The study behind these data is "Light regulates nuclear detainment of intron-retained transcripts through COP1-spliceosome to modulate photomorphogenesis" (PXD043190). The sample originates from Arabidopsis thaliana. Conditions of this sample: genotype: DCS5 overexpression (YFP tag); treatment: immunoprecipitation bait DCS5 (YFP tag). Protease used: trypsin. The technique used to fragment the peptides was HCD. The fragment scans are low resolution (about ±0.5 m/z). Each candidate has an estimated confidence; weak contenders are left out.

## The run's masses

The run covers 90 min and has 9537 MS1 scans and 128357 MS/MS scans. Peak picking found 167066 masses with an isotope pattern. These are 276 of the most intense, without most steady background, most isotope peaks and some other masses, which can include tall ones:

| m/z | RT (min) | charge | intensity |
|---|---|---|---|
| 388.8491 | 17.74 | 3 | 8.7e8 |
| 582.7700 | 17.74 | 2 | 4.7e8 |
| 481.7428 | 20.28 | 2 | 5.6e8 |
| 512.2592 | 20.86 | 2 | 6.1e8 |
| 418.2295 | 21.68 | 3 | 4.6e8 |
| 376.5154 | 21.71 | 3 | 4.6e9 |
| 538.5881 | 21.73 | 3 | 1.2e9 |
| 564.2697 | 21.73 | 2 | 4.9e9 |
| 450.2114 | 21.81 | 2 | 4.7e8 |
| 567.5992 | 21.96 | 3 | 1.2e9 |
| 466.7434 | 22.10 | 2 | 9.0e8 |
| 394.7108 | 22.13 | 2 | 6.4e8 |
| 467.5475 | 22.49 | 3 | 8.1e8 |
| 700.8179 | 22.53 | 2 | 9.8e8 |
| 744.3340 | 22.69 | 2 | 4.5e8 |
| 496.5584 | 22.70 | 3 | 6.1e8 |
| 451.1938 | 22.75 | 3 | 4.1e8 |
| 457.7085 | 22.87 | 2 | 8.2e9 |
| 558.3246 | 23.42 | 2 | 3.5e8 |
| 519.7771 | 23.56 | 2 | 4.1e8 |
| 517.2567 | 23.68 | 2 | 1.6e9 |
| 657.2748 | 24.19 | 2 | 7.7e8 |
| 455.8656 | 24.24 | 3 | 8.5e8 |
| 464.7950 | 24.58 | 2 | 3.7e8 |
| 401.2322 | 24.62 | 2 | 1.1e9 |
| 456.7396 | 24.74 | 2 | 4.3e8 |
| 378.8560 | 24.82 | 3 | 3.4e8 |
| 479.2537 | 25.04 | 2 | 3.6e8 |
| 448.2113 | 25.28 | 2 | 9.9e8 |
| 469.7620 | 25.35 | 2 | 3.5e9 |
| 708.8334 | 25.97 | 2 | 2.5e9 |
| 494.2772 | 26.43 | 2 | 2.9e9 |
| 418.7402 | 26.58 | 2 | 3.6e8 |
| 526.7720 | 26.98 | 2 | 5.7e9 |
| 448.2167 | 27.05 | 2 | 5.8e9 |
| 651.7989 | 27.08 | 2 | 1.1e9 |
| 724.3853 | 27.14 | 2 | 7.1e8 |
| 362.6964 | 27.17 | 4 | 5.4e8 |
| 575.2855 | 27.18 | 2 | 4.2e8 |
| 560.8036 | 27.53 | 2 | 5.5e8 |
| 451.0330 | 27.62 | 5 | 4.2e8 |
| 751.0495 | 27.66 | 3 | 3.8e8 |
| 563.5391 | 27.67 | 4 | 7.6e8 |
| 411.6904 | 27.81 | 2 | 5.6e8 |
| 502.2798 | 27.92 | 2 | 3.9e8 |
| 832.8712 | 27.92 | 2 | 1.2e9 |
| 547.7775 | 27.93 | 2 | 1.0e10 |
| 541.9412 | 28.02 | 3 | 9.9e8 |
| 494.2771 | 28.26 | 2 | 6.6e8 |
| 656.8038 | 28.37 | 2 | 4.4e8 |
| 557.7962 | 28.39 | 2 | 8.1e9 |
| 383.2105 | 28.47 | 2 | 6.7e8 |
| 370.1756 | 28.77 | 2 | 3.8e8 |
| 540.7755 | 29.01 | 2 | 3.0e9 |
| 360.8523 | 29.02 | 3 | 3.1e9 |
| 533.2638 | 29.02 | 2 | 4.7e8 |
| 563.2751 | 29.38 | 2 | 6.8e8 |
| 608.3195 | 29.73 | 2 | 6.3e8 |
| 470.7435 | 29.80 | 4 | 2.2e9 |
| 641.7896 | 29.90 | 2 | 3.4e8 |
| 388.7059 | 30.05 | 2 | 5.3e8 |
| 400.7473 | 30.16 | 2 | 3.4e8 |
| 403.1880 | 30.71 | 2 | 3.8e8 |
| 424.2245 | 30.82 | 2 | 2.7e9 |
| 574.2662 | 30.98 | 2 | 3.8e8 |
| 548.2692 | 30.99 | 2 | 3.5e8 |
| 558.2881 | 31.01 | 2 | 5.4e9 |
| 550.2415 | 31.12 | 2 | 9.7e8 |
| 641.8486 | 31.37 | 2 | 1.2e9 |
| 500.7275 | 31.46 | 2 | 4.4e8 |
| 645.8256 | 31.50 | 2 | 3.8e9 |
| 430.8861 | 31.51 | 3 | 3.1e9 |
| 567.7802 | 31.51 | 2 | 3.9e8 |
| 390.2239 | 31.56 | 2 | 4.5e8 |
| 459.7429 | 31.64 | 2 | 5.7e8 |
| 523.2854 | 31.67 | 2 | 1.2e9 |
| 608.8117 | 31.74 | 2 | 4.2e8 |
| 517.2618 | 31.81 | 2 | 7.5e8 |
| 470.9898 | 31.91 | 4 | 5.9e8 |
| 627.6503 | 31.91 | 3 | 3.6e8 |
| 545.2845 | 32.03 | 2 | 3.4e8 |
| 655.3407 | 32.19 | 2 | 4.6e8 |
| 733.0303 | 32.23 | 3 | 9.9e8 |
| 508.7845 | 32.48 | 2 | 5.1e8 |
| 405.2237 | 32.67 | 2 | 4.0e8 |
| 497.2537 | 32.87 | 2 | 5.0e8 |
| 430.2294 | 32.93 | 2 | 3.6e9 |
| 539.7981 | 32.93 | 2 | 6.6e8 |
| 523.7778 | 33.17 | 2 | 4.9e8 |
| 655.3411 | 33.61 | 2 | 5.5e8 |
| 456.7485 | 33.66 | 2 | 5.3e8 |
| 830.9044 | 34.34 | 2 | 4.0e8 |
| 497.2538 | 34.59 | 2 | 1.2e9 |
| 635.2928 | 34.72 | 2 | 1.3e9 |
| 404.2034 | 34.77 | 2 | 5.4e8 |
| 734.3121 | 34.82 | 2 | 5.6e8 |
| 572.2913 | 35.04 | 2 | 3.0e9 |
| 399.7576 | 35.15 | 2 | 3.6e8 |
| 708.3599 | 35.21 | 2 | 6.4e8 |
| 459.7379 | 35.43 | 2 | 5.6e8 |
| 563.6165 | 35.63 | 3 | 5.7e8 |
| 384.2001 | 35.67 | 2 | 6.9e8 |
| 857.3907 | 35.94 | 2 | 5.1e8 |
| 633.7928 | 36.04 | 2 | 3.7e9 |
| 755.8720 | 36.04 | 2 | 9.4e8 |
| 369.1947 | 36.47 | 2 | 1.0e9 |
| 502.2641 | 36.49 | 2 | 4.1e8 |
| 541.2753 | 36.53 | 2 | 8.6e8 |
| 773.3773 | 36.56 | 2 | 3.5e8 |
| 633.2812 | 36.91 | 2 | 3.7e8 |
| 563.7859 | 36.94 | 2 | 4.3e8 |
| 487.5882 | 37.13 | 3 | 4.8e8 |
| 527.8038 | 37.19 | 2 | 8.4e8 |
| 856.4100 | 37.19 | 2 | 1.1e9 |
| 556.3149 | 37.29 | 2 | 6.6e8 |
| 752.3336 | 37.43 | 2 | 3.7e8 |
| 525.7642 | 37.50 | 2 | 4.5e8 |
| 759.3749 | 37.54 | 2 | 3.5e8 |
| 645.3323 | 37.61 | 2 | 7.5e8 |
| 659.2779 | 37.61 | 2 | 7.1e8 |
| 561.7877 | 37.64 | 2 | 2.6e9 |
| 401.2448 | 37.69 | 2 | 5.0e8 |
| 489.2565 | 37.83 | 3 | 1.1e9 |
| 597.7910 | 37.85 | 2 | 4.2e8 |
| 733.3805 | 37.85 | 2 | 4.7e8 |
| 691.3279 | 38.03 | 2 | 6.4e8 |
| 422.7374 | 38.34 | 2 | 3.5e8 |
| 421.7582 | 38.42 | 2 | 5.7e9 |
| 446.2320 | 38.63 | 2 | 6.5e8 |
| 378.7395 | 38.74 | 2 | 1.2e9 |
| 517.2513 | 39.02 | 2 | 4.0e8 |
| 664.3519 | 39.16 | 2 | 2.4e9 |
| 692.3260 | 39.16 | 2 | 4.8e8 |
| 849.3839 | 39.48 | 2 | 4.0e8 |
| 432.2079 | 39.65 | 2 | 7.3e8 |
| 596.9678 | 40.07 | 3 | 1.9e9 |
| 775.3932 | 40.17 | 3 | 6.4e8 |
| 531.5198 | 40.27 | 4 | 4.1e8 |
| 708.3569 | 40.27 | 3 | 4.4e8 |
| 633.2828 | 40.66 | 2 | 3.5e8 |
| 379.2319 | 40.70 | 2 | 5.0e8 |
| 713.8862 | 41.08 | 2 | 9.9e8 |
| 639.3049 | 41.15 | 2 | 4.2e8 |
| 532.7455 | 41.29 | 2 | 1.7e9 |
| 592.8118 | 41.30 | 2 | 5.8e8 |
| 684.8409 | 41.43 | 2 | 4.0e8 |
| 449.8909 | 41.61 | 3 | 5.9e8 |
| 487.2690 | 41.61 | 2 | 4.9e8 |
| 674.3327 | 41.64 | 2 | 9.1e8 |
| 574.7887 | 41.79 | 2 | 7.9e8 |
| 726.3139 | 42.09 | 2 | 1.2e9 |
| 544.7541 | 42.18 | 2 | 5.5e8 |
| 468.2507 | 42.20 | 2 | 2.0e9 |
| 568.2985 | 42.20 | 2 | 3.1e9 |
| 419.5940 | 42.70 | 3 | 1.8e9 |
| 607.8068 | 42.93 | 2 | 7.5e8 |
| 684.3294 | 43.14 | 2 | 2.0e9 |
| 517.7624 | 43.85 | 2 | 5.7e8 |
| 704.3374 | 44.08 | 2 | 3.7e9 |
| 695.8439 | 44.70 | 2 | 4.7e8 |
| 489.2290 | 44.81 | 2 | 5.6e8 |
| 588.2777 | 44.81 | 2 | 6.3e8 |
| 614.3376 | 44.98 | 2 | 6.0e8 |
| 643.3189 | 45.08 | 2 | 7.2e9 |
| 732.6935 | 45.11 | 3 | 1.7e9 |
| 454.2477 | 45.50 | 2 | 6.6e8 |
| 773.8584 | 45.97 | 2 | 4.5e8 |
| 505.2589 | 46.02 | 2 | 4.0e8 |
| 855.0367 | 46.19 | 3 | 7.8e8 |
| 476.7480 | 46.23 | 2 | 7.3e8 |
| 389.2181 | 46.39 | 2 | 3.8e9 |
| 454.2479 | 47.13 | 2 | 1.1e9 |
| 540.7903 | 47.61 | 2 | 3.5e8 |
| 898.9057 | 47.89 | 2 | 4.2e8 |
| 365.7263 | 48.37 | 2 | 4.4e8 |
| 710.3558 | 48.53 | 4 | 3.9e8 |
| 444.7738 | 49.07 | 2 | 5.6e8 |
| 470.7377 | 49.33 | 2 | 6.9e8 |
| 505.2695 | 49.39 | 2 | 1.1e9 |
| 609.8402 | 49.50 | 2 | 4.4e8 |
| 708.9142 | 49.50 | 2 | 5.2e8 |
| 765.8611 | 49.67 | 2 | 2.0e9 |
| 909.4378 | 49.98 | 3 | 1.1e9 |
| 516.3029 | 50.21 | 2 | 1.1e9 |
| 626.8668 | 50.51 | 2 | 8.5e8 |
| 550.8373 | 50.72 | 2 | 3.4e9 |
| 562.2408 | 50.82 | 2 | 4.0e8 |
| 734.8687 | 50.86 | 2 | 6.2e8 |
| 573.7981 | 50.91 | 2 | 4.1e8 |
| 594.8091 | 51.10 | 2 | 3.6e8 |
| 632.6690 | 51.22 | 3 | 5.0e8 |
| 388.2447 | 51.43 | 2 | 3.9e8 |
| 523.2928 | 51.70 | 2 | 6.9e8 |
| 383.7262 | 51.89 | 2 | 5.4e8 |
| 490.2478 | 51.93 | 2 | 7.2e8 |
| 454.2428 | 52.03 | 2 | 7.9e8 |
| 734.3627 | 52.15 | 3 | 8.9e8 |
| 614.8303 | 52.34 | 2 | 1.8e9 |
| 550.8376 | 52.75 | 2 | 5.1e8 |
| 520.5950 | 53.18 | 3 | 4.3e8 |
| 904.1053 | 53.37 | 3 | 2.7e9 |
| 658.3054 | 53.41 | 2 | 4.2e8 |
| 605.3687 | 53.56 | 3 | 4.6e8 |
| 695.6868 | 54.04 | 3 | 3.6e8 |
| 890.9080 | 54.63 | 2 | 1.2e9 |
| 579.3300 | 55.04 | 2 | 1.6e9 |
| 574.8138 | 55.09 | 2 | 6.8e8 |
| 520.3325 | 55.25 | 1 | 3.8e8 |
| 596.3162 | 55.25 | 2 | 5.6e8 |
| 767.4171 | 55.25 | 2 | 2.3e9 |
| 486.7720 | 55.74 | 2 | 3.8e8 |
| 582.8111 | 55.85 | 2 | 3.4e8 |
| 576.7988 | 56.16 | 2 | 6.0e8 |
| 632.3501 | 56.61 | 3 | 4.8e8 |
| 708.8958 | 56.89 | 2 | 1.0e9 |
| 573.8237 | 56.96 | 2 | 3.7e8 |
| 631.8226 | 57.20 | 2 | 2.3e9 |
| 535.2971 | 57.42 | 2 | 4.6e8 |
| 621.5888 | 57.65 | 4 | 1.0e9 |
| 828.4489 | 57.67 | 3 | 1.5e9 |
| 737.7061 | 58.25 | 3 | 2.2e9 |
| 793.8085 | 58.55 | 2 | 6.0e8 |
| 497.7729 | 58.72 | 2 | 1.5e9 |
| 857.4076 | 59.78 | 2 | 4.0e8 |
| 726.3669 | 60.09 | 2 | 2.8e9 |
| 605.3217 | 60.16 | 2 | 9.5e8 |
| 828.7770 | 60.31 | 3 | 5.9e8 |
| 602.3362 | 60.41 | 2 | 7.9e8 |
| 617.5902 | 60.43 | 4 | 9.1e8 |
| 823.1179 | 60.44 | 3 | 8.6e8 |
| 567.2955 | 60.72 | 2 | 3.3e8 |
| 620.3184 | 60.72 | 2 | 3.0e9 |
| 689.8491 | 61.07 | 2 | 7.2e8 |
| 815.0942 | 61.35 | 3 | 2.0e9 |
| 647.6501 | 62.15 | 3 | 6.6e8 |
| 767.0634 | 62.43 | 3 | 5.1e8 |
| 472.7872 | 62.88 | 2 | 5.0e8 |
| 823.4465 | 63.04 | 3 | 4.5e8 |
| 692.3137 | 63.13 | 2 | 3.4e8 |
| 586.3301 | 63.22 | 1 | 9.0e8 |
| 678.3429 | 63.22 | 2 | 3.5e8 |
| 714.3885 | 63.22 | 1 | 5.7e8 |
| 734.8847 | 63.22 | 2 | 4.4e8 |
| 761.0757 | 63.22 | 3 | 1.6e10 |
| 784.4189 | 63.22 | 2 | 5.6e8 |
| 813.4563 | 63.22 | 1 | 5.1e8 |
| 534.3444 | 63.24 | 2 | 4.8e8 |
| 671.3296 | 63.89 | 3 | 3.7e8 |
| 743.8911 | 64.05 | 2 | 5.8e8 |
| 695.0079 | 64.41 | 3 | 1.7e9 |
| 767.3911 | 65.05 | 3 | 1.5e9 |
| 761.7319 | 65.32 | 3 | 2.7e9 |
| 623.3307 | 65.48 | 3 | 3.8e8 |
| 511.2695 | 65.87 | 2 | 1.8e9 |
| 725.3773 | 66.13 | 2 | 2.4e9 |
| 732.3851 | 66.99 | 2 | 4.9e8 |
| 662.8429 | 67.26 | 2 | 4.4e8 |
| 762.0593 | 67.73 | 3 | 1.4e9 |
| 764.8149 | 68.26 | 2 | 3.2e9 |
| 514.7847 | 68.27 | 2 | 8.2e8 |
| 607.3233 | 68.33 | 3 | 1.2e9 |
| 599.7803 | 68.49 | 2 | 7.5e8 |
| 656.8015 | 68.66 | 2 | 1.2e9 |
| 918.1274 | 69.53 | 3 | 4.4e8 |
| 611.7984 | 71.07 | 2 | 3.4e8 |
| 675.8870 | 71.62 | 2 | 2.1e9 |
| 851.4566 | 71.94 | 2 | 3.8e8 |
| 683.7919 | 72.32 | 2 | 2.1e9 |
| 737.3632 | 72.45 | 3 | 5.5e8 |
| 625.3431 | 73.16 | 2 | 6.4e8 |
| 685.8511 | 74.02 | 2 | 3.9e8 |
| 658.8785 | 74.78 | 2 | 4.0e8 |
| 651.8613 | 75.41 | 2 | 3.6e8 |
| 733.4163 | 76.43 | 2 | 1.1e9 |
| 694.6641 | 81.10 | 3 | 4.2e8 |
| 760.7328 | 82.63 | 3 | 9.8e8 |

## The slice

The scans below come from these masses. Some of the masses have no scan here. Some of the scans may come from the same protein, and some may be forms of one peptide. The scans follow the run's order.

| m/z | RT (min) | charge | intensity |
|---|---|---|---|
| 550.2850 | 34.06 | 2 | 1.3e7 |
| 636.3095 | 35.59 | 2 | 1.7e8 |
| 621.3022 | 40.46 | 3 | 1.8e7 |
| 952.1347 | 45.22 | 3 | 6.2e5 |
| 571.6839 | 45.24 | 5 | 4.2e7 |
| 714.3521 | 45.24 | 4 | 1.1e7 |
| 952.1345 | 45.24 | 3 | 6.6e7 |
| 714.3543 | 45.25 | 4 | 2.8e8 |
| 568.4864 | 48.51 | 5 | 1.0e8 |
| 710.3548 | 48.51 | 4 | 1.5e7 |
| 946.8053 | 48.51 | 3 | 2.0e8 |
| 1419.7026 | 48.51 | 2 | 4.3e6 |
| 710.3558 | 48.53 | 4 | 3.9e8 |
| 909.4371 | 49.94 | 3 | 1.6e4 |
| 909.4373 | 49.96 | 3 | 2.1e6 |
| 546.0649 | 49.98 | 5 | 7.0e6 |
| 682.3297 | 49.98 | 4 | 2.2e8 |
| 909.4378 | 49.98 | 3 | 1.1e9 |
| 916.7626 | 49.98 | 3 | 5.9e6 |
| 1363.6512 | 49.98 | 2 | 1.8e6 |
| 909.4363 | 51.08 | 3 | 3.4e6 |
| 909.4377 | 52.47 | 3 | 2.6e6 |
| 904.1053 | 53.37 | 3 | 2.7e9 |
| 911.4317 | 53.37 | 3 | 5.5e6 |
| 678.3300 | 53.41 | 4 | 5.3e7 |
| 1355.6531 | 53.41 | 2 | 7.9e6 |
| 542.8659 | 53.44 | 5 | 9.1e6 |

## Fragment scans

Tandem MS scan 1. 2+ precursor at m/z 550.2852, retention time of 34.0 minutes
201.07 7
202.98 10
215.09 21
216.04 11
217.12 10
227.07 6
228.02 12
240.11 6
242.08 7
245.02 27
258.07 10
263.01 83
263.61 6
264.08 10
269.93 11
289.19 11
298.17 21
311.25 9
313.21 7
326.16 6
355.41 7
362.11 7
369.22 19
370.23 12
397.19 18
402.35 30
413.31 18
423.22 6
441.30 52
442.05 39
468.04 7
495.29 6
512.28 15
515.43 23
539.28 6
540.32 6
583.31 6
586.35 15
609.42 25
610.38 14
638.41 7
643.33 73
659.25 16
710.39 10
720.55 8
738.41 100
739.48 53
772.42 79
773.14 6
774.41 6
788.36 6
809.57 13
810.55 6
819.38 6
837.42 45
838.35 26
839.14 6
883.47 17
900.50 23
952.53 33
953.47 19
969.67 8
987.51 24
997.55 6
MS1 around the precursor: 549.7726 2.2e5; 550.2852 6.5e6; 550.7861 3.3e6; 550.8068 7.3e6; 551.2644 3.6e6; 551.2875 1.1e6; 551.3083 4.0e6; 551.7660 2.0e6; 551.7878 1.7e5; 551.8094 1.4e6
Top hit: KAGLAPAEVDE
Estimated confidence: firm, 99%
Close rivals: none
Peak labels:
240.11 b3-NH3
245.02 y2-H2O
263.01 y2
362.11 y3
370.23 b4
423.22 b5-H2O
441.30 b5
609.42 b7
659.25 y6
710.39 a8
720.55 b8-H2O
738.41 b8
739.48 b8 isotope
819.38 b9-H2O
837.42 b9
838.35 b9 isotope
900.50 y9
952.53 b10

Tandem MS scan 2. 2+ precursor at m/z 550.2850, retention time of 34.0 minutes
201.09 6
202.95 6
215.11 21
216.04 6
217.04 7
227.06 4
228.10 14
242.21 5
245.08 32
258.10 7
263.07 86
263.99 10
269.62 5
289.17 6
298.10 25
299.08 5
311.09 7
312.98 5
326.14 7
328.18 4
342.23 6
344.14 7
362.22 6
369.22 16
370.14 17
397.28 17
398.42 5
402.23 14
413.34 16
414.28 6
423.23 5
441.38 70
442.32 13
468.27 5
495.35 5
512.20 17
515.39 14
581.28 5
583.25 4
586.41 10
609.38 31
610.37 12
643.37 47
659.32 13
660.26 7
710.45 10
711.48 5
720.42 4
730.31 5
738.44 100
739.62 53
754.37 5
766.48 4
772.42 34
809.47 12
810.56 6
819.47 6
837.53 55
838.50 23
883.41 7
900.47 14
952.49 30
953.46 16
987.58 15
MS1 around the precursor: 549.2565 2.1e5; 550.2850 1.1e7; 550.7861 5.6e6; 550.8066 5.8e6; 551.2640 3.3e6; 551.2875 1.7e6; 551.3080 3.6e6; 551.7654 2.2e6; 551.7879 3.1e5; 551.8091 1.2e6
Same precursor as scan 1 and at about the same time. The peaks in common include that scan's b7, b8, b9, b10, y2, y3, y6 and y9.
Top hit: KAGLAPAEVDE
Estimated confidence: firm, 99%
Close rivals: none
Peak labels:
245.08 y2-H2O
263.07 y2
342.23 a4
344.14 y3-H2O
362.22 y3
370.14 b4
413.34 a5
423.23 b5-H2O
441.38 b5
442.32 b5 isotope
609.38 b7
610.37 b7 isotope
659.32 y6
660.26 y6 isotope
710.45 a8
720.42 b8-H2O
730.31 y7
738.44 b8
739.62 b8 isotope
809.47 a9
819.47 b9-H2O
837.53 b9
838.50 b9 isotope
900.47 y9
952.49 b10

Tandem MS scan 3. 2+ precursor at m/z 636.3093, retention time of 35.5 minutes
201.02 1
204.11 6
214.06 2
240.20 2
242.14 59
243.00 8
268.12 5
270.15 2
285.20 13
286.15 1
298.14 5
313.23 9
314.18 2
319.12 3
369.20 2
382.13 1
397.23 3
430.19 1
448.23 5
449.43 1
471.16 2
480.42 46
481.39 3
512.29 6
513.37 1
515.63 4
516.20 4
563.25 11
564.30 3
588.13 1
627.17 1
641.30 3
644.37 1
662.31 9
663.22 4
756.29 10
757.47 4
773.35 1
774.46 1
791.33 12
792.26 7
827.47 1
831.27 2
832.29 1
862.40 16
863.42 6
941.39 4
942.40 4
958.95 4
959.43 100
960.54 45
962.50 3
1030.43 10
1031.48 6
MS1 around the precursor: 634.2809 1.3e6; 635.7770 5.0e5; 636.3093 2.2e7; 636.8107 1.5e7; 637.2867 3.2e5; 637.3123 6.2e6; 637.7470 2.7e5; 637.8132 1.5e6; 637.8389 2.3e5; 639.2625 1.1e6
Top hit: AGLAPAEVDEDGK
Estimated confidence: firm, 99%
Close rivals: none
Peak labels:
204.11 y2
242.14 b3
285.20 a4
313.23 b4
319.12 y3
448.23 y4
449.43 y4 isotope
480.42 y9(2+)
563.25 y5
564.30 y5 isotope
662.31 y6
663.22 y6 isotope
791.33 y7
792.26 y7 isotope
862.40 y8
863.42 y8 isotope
941.39 y9-H2O
942.40 y9-NH3
959.43 y9
960.54 y9 isotope
1030.43 y10
1031.48 y10 isotope

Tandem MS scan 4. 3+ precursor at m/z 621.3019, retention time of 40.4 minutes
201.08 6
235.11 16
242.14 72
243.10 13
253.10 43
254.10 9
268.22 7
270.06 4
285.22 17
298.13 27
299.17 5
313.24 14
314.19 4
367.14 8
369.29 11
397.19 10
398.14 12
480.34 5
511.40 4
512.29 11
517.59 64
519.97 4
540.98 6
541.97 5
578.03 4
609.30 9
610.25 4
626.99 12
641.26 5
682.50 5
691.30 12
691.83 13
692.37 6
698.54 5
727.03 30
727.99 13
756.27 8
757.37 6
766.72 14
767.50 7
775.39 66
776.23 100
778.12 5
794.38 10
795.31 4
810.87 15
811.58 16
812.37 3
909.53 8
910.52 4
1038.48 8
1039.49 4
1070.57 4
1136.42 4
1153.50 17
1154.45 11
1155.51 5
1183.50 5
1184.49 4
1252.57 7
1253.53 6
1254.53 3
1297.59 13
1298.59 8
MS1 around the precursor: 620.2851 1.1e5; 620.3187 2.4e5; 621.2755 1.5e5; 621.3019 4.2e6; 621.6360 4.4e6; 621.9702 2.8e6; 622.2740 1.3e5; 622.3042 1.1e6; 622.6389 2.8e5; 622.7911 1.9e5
Compared with scan 3, the neutral mass is about 590.28 Da heavier. Shared peaks include that scan's b3 and b4. Moved by the same mass: scan 3's y2 to 794.38 (y7 here), y3 to 909.53 (y8 here), y4 to 1038.48 (y9 here), y5 to 1153.50 (y10 here), y6 to 1252.57 (y11 here).
Top hit: AGLAPAEVDEDGKEINPH
Estimated confidence: firm, 99%
Close rivals: none
Peak labels:
235.11 y2-H2O
242.14 b3
253.10 y2
285.22 a4
313.24 b4
367.14 y3
369.29 y6(2+)
480.34 y4
517.59 y14(3+)
519.97 y9(2+)
609.30 y5
626.99 y11(2+)
691.30 y12(2+) or b8-H2O
727.03 y13(2+)
775.39 y14(2+)
794.38 y7
795.31 y7 isotope
810.87 y15(2+)
909.53 y8
910.52 y8 isotope
1038.48 y9
1039.49 y9 isotope
1153.50 y10
1154.45 y10 isotope
1252.57 y11

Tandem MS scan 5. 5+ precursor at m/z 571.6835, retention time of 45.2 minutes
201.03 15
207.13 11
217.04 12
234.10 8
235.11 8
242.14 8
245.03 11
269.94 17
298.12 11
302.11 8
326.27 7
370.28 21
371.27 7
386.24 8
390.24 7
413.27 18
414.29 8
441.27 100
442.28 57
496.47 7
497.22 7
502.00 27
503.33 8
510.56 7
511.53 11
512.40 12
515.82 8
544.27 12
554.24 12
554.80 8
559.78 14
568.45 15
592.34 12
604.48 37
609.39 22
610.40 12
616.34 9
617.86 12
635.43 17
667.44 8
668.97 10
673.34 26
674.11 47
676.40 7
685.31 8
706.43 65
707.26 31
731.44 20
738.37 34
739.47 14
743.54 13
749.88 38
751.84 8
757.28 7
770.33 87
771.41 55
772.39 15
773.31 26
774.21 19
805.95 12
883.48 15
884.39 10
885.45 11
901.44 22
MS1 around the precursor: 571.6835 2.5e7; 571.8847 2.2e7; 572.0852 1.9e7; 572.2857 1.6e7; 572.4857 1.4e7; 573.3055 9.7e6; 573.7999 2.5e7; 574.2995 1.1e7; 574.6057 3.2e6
Against scan 1, this peptide measures about 1754.83 Da heavier. Shared peaks include scan 1's b4, b5, b7 and b8.
Top hit: KAGLAPAEVDEDGKEINPHIPEYM(ox)SK
Estimated confidence: firm, 99%
Close rivals: none
Peak labels:
234.10 y2
269.94 b6(2+)
370.28 b4
371.27 b4 isotope
413.27 a5
441.27 b5
544.27 y4
592.34 b7-NH3 or y15(3+)
609.39 b7
610.40 b7 isotope
616.34 y10(2+)
673.34 y5
706.43 y18(3+)
738.37 b8
739.47 b8 isotope
770.33 y6
771.41 y6 isotope
883.48 y7
884.39 y7 isotope

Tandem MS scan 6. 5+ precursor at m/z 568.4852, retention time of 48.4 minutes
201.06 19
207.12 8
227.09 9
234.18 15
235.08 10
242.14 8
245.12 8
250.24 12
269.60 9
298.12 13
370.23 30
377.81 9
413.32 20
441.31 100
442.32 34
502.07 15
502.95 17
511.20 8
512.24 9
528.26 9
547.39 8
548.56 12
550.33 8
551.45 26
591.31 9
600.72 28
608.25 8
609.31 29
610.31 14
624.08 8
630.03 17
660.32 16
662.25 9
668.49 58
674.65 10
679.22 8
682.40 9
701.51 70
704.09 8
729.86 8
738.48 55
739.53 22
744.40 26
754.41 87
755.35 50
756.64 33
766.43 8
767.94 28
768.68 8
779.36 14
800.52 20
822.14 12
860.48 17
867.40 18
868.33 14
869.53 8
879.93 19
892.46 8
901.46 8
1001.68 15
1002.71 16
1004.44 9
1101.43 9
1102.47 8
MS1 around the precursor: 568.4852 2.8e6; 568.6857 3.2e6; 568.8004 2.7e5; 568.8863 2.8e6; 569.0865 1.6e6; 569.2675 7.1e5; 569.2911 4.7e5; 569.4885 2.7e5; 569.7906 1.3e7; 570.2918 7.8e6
Relative to scan 5, the neutral mass is about 15.99 Da lighter. Shared peaks include scan 5's b4, b5, b6(2+), b7, b8 and y2. Shifted by that mass, divided by the ion's charge: scan 5's y4 to 528.26, y6 to 754.41, y7 to 867.40, y10(2+) to 608.25.
Top hit: KAGLAPAEVDEDGKEINPHIPEYMSK
Estimated confidence: firm, 99%
Close rivals: none
Peak labels:
234.18 y2
269.60 b6(2+)
370.23 b4
377.81 y6(2+)
413.32 a5
441.31 b5
442.32 b5 isotope
502.95 y8(2+)
511.20 y4-NH3
528.26 y4
548.56 y14(3+)
551.45 y9(2+)
608.25 y10(2+)
609.31 b7
610.31 b7 isotope
682.40 b14-H2O(2+)
738.48 b8
739.53 b8 isotope
754.41 y6
755.35 y6 isotope
822.14 y14(2+)
860.48 b17-H2O(2+)
867.40 y7
1001.68 y17(2+)
1004.44 y8
1101.43 y9
1102.47 y9 isotope

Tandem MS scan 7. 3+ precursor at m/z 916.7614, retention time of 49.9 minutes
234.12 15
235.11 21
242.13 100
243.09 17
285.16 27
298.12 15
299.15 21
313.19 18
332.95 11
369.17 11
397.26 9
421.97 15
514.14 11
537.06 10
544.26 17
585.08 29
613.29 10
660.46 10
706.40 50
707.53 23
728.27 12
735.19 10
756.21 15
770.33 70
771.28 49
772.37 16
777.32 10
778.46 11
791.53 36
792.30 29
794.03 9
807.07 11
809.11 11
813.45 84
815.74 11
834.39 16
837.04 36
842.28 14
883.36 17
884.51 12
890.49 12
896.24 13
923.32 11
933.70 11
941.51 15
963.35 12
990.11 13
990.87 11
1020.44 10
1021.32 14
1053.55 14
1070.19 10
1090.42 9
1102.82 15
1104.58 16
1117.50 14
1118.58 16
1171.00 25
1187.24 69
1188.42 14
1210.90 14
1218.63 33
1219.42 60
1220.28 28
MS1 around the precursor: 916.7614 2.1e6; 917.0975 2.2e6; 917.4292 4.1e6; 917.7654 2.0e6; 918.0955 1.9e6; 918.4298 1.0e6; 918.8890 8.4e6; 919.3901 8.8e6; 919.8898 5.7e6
Top hit: AGLAPAEVDEDGKEINPHIPEYM(ox)SK, carrying a sodium ion in place of a proton (+21.982 Da) at an undetermined site
Estimated confidence: tentative, 40%
Close rivals: none
Peak labels:
234.12 y2
242.13 b3
285.16 a4
313.19 b4
544.26 y4
770.33 y6
883.36 y7
884.51 y7 isotope
933.70 b18(2+)
990.11 b19(2+)
1020.44 y8
1070.19 y18(2+)
1090.42 b11
1117.50 y9
1218.63 y21(2+)

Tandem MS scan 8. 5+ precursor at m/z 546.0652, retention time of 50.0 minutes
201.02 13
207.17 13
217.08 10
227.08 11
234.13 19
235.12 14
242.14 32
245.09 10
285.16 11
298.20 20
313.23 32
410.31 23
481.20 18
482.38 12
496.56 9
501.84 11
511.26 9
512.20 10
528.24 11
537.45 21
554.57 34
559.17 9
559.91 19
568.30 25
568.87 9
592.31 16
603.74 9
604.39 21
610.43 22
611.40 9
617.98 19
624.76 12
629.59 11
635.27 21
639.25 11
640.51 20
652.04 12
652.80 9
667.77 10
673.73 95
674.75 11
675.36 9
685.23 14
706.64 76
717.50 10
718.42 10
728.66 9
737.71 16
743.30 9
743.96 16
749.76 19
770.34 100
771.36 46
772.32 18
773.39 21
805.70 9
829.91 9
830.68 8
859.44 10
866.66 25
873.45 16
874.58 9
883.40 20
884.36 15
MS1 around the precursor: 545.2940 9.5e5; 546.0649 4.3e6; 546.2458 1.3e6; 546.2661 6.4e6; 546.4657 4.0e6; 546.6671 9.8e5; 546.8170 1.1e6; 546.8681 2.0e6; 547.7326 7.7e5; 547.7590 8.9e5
Compared with scan 5, the neutral mass is about 128.09 Da lighter. Recurring here: scan 5's y2, y6, y7 and y18(3+). Moved by the same mass: scan 5's b4 to 242.14 (b3 here), b5 to 313.23 (b4 here), b7 to 481.20 (b6 here).
Top hit: AGLAPAEVDEDGKEINPHIPEYM(ox)SK
Estimated confidence: firm, 98%
Close rivals: none
Peak labels:
217.08 y2-NH3
234.13 y2
242.14 b3
285.16 a4
313.23 b4
410.31 b5
481.20 b6
554.57 b12-H2O(2+)
673.73 y17(3+)
706.64 y18(3+)
770.34 y6
771.36 y6 isotope
805.70 b16(2+) or y21(3+)
829.91 y14(2+)
883.40 y7

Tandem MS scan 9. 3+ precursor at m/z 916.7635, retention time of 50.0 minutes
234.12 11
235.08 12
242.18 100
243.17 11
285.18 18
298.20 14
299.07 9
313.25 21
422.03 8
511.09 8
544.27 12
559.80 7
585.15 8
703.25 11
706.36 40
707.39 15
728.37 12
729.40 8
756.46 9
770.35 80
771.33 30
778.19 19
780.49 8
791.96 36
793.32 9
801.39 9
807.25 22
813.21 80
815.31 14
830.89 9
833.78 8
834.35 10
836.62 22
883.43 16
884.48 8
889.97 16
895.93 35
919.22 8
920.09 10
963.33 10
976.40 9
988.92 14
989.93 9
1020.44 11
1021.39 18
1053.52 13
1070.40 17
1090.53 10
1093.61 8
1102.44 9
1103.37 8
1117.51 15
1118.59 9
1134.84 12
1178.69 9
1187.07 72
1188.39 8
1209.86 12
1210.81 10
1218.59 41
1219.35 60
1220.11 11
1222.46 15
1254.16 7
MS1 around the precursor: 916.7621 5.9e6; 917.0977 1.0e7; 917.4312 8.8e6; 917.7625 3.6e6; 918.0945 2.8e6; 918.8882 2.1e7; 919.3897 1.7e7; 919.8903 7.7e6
Compared with scan 8, this peptide measures about 21.98 Da heavier. The peaks in common include that scan's b3, b4, y2, y6 and y7.
Top hit: AGLAPAEVDEDGKEINPHIPEYM(ox)SK with a sodium ion in place of a proton (+21.982 Da); the site is not settled
Estimated confidence: good, 90%
Close rivals: none
Peak labels:
234.12 y2
242.18 b3
285.18 a4
313.25 b4
544.27 y4
770.35 y6
771.33 y6 isotope
801.39 y13(2+)
883.43 y7
884.48 y7 isotope
1020.44 y8
1090.53 b11
1117.51 y9
1118.59 y9 isotope
1134.84 y19(2+)
1218.59 y21(2+)
1254.16 y22(2+)

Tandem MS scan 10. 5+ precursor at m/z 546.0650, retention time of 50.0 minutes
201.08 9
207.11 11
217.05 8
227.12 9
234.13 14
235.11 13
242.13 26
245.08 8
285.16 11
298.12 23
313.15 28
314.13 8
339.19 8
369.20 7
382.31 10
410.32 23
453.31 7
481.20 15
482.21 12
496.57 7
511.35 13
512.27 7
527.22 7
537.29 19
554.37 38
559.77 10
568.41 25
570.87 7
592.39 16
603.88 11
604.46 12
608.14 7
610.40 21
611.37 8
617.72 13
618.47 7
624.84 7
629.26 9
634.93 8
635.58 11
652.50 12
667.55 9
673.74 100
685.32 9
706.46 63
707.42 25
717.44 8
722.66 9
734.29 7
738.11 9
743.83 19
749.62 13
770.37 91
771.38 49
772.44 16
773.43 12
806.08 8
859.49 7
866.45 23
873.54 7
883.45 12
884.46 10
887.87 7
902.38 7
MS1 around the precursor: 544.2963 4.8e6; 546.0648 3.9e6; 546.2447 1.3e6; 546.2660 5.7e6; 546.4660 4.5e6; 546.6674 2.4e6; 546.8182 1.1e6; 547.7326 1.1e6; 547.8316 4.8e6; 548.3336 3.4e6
Same precursor as scan 8 and at about the same time. Shared peaks include scan 8's b4, b5, b6, y2, y6, y7, y17(3+) and y18(3+).
Top hit: AGLAPAEVDEDGKEINPHIPEYM(ox)SK
Estimated confidence: firm, 99%
Close rivals: none
Peak labels:
217.05 y2-NH3
234.13 y2
242.13 b3
313.15 b4
410.32 b5
453.31 a6
481.20 b6
527.22 y4-NH3
554.37 b12-H2O(2+)
592.39 b7-H2O or y15(3+)
610.40 b7
611.37 b7 isotope
618.47 b13-H2O(2+)
673.74 y17(3+)
706.46 y18(3+)
749.62 y19(3+)
770.37 y6
771.38 y6 isotope
866.45 y7-NH3
883.45 y7

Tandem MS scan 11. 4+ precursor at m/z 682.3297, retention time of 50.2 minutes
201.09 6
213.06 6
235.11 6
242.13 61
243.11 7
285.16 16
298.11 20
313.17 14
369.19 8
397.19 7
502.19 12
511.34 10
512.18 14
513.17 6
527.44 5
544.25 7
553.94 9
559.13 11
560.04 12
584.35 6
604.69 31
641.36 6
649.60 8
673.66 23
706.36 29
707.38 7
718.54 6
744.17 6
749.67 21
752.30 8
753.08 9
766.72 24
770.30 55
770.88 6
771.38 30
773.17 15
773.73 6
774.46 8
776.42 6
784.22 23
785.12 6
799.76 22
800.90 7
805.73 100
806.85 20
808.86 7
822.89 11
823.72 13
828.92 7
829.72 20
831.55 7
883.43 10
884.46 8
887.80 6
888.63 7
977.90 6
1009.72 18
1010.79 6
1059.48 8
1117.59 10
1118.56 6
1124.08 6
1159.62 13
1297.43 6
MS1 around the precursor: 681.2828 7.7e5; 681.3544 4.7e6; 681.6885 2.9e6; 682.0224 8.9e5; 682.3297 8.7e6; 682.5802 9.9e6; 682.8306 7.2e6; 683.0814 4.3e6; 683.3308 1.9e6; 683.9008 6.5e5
Same neutral mass as scan 8, at another charge and at about the same time. Recurring here: that scan's b3, b4, y6, y7 and y18(3+).
Top hit: AGLAPAEVDEDGKEINPHIPEYM(ox)SK
Estimated confidence: firm, 99%
Close rivals: none
Peak labels:
242.13 b3
285.16 a4
313.17 b4
544.25 y4
553.94 y14(3+)
706.36 y18(3+)
749.67 y19(3+)
752.30 y6-H2O
770.30 y6
773.17 y20(3+)
805.73 b16(2+) or y21(3+)
883.43 y7
1009.72 y17(2+)
1059.48 y18(2+)
1117.59 y9
1118.56 y9 isotope

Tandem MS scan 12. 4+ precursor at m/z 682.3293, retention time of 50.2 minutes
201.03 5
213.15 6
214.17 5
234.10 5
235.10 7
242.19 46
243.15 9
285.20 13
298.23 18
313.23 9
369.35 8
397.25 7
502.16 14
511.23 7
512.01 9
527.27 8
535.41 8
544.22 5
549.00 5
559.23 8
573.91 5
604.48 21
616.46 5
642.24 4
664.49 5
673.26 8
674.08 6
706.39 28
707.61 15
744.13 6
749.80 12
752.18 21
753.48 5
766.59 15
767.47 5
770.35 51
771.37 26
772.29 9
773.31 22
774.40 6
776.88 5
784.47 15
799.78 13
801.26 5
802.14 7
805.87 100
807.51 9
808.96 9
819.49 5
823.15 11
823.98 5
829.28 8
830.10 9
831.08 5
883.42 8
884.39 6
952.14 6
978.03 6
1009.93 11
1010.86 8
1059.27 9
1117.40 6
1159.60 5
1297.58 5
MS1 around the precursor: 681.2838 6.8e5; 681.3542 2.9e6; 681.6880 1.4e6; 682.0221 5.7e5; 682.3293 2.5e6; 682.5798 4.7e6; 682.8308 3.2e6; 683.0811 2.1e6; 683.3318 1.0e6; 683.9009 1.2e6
The same neutral mass as scan 10, at another charge and at about the same time. Shared peaks include that scan's b3, b4, y2, y6, y7, y18(3+) and y19(3+).
Top hit: AGLAPAEVDEDGKEINPHIPEYM(ox)SK
Estimated confidence: firm, 99%
Close rivals: none
Peak labels:
234.10 y2
242.19 b3
285.20 a4
313.23 b4
527.27 y4-NH3
544.22 y4
559.23 y9(2+)
616.46 y10(2+)
673.26 y5
706.39 y18(3+)
749.80 y19(3+)
770.35 y6
771.37 y6 isotope
773.31 y20(3+)
805.87 b16(2+) or y21(3+)
829.28 y22(3+)
830.10 y14(2+)
883.42 y7
952.14 y16(2+)
1009.93 y17(2+)
1059.27 y18(2+)
1117.40 y9

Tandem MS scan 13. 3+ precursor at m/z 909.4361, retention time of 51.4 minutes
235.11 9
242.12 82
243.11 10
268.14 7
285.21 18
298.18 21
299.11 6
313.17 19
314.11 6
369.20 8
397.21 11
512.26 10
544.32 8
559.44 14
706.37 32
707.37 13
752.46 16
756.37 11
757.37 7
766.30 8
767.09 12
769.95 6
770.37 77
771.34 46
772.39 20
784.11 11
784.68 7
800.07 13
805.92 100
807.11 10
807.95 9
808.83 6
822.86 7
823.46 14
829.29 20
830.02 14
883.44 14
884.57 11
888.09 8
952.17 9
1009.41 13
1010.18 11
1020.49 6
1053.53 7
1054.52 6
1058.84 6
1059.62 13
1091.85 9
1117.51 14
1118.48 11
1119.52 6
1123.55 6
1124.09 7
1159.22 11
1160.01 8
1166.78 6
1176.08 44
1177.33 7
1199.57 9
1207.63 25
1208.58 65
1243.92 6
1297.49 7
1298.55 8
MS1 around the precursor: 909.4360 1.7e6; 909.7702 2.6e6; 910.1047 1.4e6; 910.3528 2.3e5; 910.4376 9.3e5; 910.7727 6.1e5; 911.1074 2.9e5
The same neutral mass as scan 12, in a different charge state. Shared peaks include that scan's y6, y7, y9, y9(2+), y14(2+), y16(2+), y18(2+) and y18(3+).
Top hit: AGLAPAEVDEDGKEINPHIPEYM(ox)SK
Estimated confidence: firm, 99%
Close rivals: none
Peak labels:
242.12 b3
285.21 a4
313.17 b4
544.32 y4
559.44 y9(2+)
706.37 y18(3+)
770.37 y6
771.34 y6 isotope
830.02 y14(2+)
883.44 y7
952.17 y16(2+)
1009.41 y17(2+)
1020.49 y8
1058.84 y18(2+)
1091.85 b21(2+)
1117.51 y9
1118.48 y9 isotope
1123.55 y19(2+)
1159.22 y20(2+)
1207.63 y21(2+)

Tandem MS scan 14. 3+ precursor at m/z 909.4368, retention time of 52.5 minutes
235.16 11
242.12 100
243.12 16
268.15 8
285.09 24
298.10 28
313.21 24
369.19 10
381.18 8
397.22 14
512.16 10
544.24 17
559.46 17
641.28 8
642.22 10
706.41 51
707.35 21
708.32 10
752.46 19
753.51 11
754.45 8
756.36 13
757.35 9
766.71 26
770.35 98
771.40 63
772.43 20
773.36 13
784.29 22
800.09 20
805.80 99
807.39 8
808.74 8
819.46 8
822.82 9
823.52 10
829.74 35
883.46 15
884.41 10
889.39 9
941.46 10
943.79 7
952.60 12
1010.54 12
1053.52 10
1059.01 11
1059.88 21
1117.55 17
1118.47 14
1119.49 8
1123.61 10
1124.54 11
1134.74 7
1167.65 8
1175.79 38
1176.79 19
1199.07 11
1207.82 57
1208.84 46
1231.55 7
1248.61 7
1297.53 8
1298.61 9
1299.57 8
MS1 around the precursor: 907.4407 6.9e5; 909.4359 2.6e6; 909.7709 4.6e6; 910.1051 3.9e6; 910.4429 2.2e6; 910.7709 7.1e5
The same neutral mass as scan 10, in a different charge state, but 2 min later. Recurring here: scan 10's b3, b4, y6, y7 and y18(3+).
Top hit: AGLAPAEVDEDGKEINPHIPEYM(ox)SK
Estimated confidence: firm, 99%
Close rivals: none
Peak labels:
242.12 b3
313.21 b4
381.18 y3
544.24 y4
559.46 y9(2+)
706.41 y18(3+)
770.35 y6
771.40 y6 isotope
805.80 b16(2+) or y21(3+)
807.39 b9-NH3
883.46 y7
884.41 y7 isotope
1059.01 y18(2+)
1117.55 y9
1118.47 y9 isotope
1123.61 y19(2+)
1207.82 y21(2+)
1231.55 y10

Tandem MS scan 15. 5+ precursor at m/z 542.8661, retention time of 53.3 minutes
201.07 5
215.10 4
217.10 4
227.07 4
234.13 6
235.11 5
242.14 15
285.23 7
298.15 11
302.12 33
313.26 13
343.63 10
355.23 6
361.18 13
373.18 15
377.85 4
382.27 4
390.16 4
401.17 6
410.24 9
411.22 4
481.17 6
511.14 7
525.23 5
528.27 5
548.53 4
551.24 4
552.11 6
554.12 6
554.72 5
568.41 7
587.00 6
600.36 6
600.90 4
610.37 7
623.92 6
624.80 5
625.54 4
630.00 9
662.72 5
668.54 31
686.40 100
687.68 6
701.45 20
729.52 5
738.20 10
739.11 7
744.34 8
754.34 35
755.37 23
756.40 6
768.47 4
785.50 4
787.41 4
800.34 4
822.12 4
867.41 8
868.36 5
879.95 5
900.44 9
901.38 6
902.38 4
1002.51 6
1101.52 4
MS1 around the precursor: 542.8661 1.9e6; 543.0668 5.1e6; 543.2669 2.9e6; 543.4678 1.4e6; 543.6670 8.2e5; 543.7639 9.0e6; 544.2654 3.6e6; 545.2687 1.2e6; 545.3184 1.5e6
Relative to scan 13, this peptide measures about 15.99 Da lighter. Shared peaks include scan 13's b3 and b4. Shifted by that mass, divided by the ion's charge: scan 13's y4 to 528.27, y6 to 754.34, y7 to 867.41, y9 to 1101.52, y9(2+) to 551.24.
Top hit: AGLAPAEVDEDGKEINPHIPEYMSK
Estimated confidence: firm, 99%
Close rivals: none
Peak labels:
217.10 y2-NH3
234.13 y2
242.14 b3
285.23 a4
313.26 b4
382.27 a5
410.24 b5
528.27 y4
551.24 y9(2+)
610.37 b7
630.00 y16(3+)
701.45 y18(3+)
729.52 y12(2+)
738.20 y19-H2O(3+)
754.34 y6
822.12 y14(2+)
867.41 y7
868.36 y7 isotope
1101.52 y9

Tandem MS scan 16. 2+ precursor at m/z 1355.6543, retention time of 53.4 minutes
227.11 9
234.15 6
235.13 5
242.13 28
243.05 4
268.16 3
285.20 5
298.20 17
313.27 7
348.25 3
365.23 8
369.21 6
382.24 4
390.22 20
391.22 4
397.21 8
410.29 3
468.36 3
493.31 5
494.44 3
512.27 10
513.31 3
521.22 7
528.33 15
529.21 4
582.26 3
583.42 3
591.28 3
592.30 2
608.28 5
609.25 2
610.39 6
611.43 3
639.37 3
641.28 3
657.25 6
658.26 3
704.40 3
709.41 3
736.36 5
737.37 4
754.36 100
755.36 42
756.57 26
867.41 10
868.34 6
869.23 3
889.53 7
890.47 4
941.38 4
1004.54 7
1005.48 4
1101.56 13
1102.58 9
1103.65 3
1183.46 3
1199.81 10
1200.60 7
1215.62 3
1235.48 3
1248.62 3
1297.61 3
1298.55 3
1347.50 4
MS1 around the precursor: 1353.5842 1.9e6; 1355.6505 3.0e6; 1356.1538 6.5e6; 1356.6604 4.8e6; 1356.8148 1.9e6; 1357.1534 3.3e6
Same neutral mass as scan 15, in a different charge state and at about the same time. Recurring here: scan 15's b4, b5, b7, y2, y4, y6, y7 and y9.
Top hit: AGLAPAEVDEDGKEINPHIPEYMSK
Estimated confidence: firm, 99%
Close rivals: none
Peak labels:
234.15 y2
242.13 b3
285.20 a4
313.27 b4
348.25 y3-NH3
365.23 y3
382.24 a5
410.29 b5
528.33 y4
529.21 y4 isotope
582.26 a7
610.39 b7
611.43 b7 isotope
639.37 y5-H2O
657.25 y5
658.26 y5 isotope
709.41 b8
736.36 y6-H2O
754.36 y6
755.36 y6 isotope
867.41 y7
868.34 y7 isotope
1004.54 y8
1005.48 y8 isotope
1101.56 y9
1102.58 y9 isotope
1199.81 y21(2+)
1215.62 y10

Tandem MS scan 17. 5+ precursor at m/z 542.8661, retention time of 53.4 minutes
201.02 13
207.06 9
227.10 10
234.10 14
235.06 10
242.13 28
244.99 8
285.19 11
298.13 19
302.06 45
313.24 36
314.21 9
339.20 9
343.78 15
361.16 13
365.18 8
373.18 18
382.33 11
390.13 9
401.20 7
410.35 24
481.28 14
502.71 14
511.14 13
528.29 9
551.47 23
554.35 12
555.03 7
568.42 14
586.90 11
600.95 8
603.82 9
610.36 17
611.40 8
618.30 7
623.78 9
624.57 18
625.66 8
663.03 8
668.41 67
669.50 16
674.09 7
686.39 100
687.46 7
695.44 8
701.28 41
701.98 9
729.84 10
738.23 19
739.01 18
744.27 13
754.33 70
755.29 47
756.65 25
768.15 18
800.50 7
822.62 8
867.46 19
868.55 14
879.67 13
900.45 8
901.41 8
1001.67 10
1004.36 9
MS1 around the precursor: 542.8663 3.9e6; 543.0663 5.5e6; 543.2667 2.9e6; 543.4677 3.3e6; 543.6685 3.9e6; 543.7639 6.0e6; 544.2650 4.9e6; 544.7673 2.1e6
The same precursor as scan 15 and at about the same time. Shared peaks include scan 15's b5, b7, y2, y4, y6, y7, y9(2+) and y18(3+).
Top hit: AGLAPAEVDEDGKEINPHIPEYMSK
Estimated confidence: firm, 99%
Close rivals: none
Peak labels:
234.10 y2
242.13 b3
285.19 a4
313.24 b4
365.18 y3
410.35 b5
481.28 b6
528.29 y4
551.47 y9(2+)
554.35 b12-H2O(2+)
610.36 b7
611.40 b7 isotope
618.30 b13-H2O(2+)
668.41 y17(3+)
701.28 y18(3+)
754.33 y6
867.46 y7
879.67 y15(2+)
1001.67 y17(2+)

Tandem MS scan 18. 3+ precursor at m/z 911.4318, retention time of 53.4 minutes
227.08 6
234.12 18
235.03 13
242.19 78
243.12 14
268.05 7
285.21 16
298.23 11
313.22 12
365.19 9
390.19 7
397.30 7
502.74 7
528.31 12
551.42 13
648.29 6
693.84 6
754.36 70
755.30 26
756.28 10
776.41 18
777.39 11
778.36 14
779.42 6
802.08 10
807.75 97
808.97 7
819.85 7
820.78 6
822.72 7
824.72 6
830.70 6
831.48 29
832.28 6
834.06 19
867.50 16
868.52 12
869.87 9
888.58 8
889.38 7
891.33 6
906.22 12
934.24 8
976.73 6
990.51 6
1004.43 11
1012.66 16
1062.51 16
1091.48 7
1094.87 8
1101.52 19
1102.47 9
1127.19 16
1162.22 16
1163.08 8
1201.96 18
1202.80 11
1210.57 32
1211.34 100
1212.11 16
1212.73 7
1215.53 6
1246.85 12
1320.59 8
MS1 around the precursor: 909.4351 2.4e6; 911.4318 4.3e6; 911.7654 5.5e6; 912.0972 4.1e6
Against scan 9, this peptide measures about 16.00 Da lighter. Recurring here: scan 9's b3, b4 and y2. Moved by the same mass: that scan's y4 to 528.31, y6 to 754.36, y7 to 867.50, y8 to 1004.43, y9 to 1101.52.
Top hit: AGLAPAEVDEDGKEINPHIPEYMSK plus a sodium ion in place of a proton (+21.982 Da), site not determined
Estimated confidence: good, 90%
Close rivals: none
Peak labels:
234.12 y2
242.19 b3
285.21 a4
313.22 b4
365.19 y3
502.74 y8(2+)
528.31 y4
551.42 y9(2+)
693.84 b14-H2O(2+)
754.36 y6
755.30 y6 isotope
834.06 b23(3+)
867.50 y7
1004.43 y8
1012.66 y17(2+)
1101.52 y9
1102.47 y9 isotope
1162.22 y20(2+)
1210.57 y21(2+)
1215.53 y10

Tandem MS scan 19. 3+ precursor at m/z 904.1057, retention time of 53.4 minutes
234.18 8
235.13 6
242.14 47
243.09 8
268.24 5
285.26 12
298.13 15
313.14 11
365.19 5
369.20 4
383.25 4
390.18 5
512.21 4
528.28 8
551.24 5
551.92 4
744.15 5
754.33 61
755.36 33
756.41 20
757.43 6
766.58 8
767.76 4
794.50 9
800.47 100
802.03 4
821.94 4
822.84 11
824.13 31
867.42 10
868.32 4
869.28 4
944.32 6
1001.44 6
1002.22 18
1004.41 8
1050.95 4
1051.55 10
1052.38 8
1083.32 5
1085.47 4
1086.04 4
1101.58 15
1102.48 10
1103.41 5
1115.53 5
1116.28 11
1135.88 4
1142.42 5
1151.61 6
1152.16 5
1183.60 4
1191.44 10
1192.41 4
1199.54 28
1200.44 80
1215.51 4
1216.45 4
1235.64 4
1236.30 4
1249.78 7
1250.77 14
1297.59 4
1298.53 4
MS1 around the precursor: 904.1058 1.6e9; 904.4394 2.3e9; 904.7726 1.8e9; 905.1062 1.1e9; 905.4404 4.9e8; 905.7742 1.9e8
Same neutral mass as scan 15, in a different charge state and at about the same time. Recurring here: that scan's b4, y2, y4, y6, y7, y9, y9(2+) and y14(2+).
Top hit: AGLAPAEVDEDGKEINPHIPEYMSK
Estimated confidence: firm, 99%
Close rivals: none
Peak labels:
234.18 y2
242.14 b3
285.26 a4
313.14 b4
365.19 y3
528.28 y4
551.24 y9(2+)
754.33 y6
755.36 y6 isotope
800.47 y21(3+)
821.94 y14(2+)
824.13 y22(3+)
867.42 y7
868.32 y7 isotope
1001.44 y17(2+)
1004.41 y8
1050.95 y18(2+)
1101.58 y9
1102.48 y9 isotope
1115.53 y19(2+)
1199.54 y21(2+)
1215.51 y10

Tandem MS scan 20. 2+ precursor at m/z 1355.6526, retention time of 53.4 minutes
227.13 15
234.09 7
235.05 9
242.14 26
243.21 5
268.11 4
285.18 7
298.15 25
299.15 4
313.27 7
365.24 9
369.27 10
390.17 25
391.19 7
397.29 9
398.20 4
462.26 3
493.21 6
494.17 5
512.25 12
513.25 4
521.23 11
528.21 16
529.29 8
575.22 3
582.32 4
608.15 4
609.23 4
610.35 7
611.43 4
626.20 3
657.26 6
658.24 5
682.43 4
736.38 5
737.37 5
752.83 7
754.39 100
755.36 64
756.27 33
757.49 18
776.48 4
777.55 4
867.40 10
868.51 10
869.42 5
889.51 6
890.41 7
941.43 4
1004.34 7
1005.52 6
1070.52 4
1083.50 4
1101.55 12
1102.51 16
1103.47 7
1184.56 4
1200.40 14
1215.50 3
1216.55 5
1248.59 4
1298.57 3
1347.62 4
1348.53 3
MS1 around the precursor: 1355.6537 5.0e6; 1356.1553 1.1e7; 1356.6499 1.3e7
Same precursor as scan 16 and at about the same time. The peaks in common include scan 16's y2, y3, y4, y5, y6, y7, y9 and y10.
Top hit: AGLAPAEVDEDGKEINPHIPEYMSK
Estimated confidence: firm, 99%
Close rivals: none
Peak labels:
234.09 y2
242.14 b3
285.18 a4
313.27 b4
365.24 y3
528.21 y4
529.29 y4 isotope
582.32 a7
610.35 b7
657.26 y5
736.38 y6-H2O
754.39 y6
867.40 y7
1083.50 y9-H2O
1101.55 y9
1215.50 y10

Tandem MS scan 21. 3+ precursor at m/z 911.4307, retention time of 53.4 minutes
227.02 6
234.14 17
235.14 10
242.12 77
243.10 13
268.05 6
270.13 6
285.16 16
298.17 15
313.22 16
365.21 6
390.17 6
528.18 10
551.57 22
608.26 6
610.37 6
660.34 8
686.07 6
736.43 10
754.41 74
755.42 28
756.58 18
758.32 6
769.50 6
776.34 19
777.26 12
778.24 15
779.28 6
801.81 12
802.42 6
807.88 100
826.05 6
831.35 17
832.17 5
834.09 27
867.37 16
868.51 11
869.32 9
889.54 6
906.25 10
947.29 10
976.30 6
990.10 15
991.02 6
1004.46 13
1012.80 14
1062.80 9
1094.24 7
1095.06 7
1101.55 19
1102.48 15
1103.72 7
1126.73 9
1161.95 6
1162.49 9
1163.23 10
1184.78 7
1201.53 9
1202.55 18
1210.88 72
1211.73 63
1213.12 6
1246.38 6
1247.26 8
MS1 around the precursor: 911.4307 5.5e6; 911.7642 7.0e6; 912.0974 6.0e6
Same precursor as scan 18 and at about the same time. A modification may sit on another residue here, which would move the fragments between the two sites. Shared peaks include scan 18's y4, y6, y7, y8, y9, y17(2+), y20(2+) and y21(2+).
Top hit: AGLAPAEVDEDGKEINPHIPEYMSK, carrying a sodium ion in place of a proton (+21.982 Da) at an undetermined site
Estimated confidence: good, 90%
Close rivals: none
Peak labels:
234.14 y2
242.12 b3
285.16 a4
313.22 b4
365.21 y3
528.18 y4
608.26 y10(2+)
610.37 b7
754.41 y6
755.42 y6 isotope
831.35 y22(3+)
867.37 y7
868.51 y7 isotope
990.10 b19(2+)
1004.46 y8
1012.80 y17(2+)
1101.55 y9
1102.48 y9 isotope
1126.73 y19(2+)
1162.49 y20(2+)
1184.78 b22(2+)
1201.53 y21-H2O(2+)
1210.88 y21(2+)

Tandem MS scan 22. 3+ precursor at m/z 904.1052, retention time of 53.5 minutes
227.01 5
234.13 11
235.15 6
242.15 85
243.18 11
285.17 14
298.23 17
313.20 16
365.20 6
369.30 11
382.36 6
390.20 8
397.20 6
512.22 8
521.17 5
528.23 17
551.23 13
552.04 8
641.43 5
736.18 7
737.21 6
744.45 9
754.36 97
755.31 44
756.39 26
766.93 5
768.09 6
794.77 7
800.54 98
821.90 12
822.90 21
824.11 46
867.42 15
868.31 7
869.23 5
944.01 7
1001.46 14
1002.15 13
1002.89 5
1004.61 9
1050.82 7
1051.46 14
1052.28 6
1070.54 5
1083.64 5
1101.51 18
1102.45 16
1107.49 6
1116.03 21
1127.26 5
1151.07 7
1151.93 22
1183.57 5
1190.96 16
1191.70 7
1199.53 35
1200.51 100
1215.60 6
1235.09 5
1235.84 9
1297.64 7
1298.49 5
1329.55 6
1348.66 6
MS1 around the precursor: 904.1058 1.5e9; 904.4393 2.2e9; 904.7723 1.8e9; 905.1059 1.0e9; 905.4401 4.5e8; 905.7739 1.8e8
The same neutral mass as scan 16, in a different charge state and at about the same time. Shared peaks include scan 16's y3, y4, y6, y7, y8, y9, y10 and y21(2+).
Top hit: AGLAPAEVDEDGKEINPHIPEYMSK
Estimated confidence: firm, 99%
Close rivals: none
Peak labels:
234.13 y2
242.15 b3
285.17 a4
313.20 b4
365.20 y3
528.23 y4
551.23 y9(2+)
754.36 y6
755.31 y6 isotope
800.54 y21(3+)
821.90 y14(2+)
824.11 y22(3+)
867.42 y7
868.31 y7 isotope
944.01 y16(2+)
1001.46 y17(2+)
1004.61 y8
1051.46 y18(2+) or b11-NH3
1101.51 y9
1107.49 b12-H2O
1151.07 y20(2+)
1199.53 y21(2+)
1215.60 y10
1235.09 y22(2+)

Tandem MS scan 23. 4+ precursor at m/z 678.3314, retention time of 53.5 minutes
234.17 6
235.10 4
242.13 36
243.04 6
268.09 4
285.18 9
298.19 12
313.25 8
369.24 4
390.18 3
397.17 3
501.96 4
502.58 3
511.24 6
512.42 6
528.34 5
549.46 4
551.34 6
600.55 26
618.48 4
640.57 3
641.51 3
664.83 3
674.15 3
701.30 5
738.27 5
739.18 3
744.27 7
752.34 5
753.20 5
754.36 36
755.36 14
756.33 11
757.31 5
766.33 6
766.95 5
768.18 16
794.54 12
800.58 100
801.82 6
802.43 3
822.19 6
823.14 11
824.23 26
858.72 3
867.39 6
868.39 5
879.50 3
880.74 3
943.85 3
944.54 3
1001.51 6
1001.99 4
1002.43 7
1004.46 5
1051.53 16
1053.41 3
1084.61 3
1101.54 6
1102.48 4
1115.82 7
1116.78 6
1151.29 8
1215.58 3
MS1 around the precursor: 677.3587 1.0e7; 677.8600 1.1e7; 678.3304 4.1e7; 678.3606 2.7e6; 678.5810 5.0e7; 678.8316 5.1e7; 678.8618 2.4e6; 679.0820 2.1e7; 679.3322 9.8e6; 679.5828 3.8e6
Same neutral mass as scan 19, in a different charge state and at about the same time. Shared peaks include that scan's y2, y4, y6, y7, y8, y9, y10 and y17(2+).
Top hit: AGLAPAEVDEDGKEINPHIPEYMSK
Estimated confidence: firm, 99%
Close rivals: none
Peak labels:
234.17 y2
242.13 b3
285.18 a4
313.25 b4
511.24 y4-NH3
528.34 y4
664.83 y11(2+)
754.36 y6
755.36 y6 isotope
867.39 y7
879.50 y15(2+)
1001.51 y17(2+)
1004.46 y8
1101.54 y9
1102.48 y9 isotope
1151.29 y20(2+)
1215.58 y10

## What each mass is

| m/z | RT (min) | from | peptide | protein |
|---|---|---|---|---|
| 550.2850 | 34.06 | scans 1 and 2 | KAGLAPAEVDE | SMP2 (or a close relative) |
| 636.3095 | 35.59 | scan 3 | AGLAPAEVDEDGK | SMP2 (or a close relative) |
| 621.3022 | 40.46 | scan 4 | AGLAPAEVDEDGKEINPH | SMP2 (or a close relative) |
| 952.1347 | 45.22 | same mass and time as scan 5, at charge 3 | KAGLAPAEVDEDGKEINPHIPEYM(ox)SK | SMP2 |
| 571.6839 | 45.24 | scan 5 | KAGLAPAEVDEDGKEINPHIPEYM(ox)SK | SMP2 |
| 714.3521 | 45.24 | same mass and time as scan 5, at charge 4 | KAGLAPAEVDEDGKEINPHIPEYM(ox)SK | SMP2 |
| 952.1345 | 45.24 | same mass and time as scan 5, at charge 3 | KAGLAPAEVDEDGKEINPHIPEYM(ox)SK | SMP2 |
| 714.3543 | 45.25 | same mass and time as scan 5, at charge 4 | KAGLAPAEVDEDGKEINPHIPEYM(ox)SK | SMP2 |
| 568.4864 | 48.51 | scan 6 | KAGLAPAEVDEDGKEINPHIPEYMSK | SMP2 |
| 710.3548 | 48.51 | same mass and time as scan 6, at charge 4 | KAGLAPAEVDEDGKEINPHIPEYMSK | SMP2 |
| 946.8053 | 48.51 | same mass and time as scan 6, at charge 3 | KAGLAPAEVDEDGKEINPHIPEYMSK | SMP2 |
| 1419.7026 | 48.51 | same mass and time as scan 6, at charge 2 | KAGLAPAEVDEDGKEINPHIPEYMSK | SMP2 |
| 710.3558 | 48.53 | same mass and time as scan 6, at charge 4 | KAGLAPAEVDEDGKEINPHIPEYMSK | SMP2 |
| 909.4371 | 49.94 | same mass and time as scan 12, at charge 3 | AGLAPAEVDEDGKEINPHIPEYM(ox)SK | SMP2 |
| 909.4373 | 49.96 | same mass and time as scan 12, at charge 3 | AGLAPAEVDEDGKEINPHIPEYM(ox)SK | SMP2 |
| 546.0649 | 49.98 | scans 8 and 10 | AGLAPAEVDEDGKEINPHIPEYM(ox)SK | SMP2 |
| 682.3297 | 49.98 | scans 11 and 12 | AGLAPAEVDEDGKEINPHIPEYM(ox)SK | SMP2 |
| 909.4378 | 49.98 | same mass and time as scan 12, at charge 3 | AGLAPAEVDEDGKEINPHIPEYM(ox)SK | SMP2 |
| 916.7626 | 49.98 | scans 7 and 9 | AGLAPAEVDEDGKEINPHIPEYM(ox)SK with a sodium ion in place of a proton (+21.982 Da); the site is not settled | SMP2 |
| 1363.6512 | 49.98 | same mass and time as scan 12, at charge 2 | AGLAPAEVDEDGKEINPHIPEYM(ox)SK | SMP2 |
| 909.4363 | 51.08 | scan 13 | AGLAPAEVDEDGKEINPHIPEYM(ox)SK | SMP2 |
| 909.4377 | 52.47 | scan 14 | AGLAPAEVDEDGKEINPHIPEYM(ox)SK | SMP2 |
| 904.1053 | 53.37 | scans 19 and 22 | AGLAPAEVDEDGKEINPHIPEYMSK | SMP2 |
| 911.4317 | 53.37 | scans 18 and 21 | AGLAPAEVDEDGKEINPHIPEYMSK with a sodium ion in place of a proton (+21.982 Da) (unlocalised) | SMP2 |
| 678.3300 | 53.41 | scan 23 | AGLAPAEVDEDGKEINPHIPEYMSK | SMP2 |
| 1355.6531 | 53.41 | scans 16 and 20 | AGLAPAEVDEDGKEINPHIPEYMSK | SMP2 |
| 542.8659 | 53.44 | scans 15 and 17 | AGLAPAEVDEDGKEINPHIPEYMSK | SMP2 |

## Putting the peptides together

- Scans 1, 2, 3, 4, 5, 6, 8, 9, 10, 11, 12, 13, 14, 15, 16, 17, 18, 19, 20, 21, 22 and 23: 5 peptides of Pre-mRNA-splicing factor SLU7-B (SMP2, O23174). These scans cover residues 25-50 of its 536 residues. 3 of the peptides could also come from a close relative. Scan 7 may belong here too.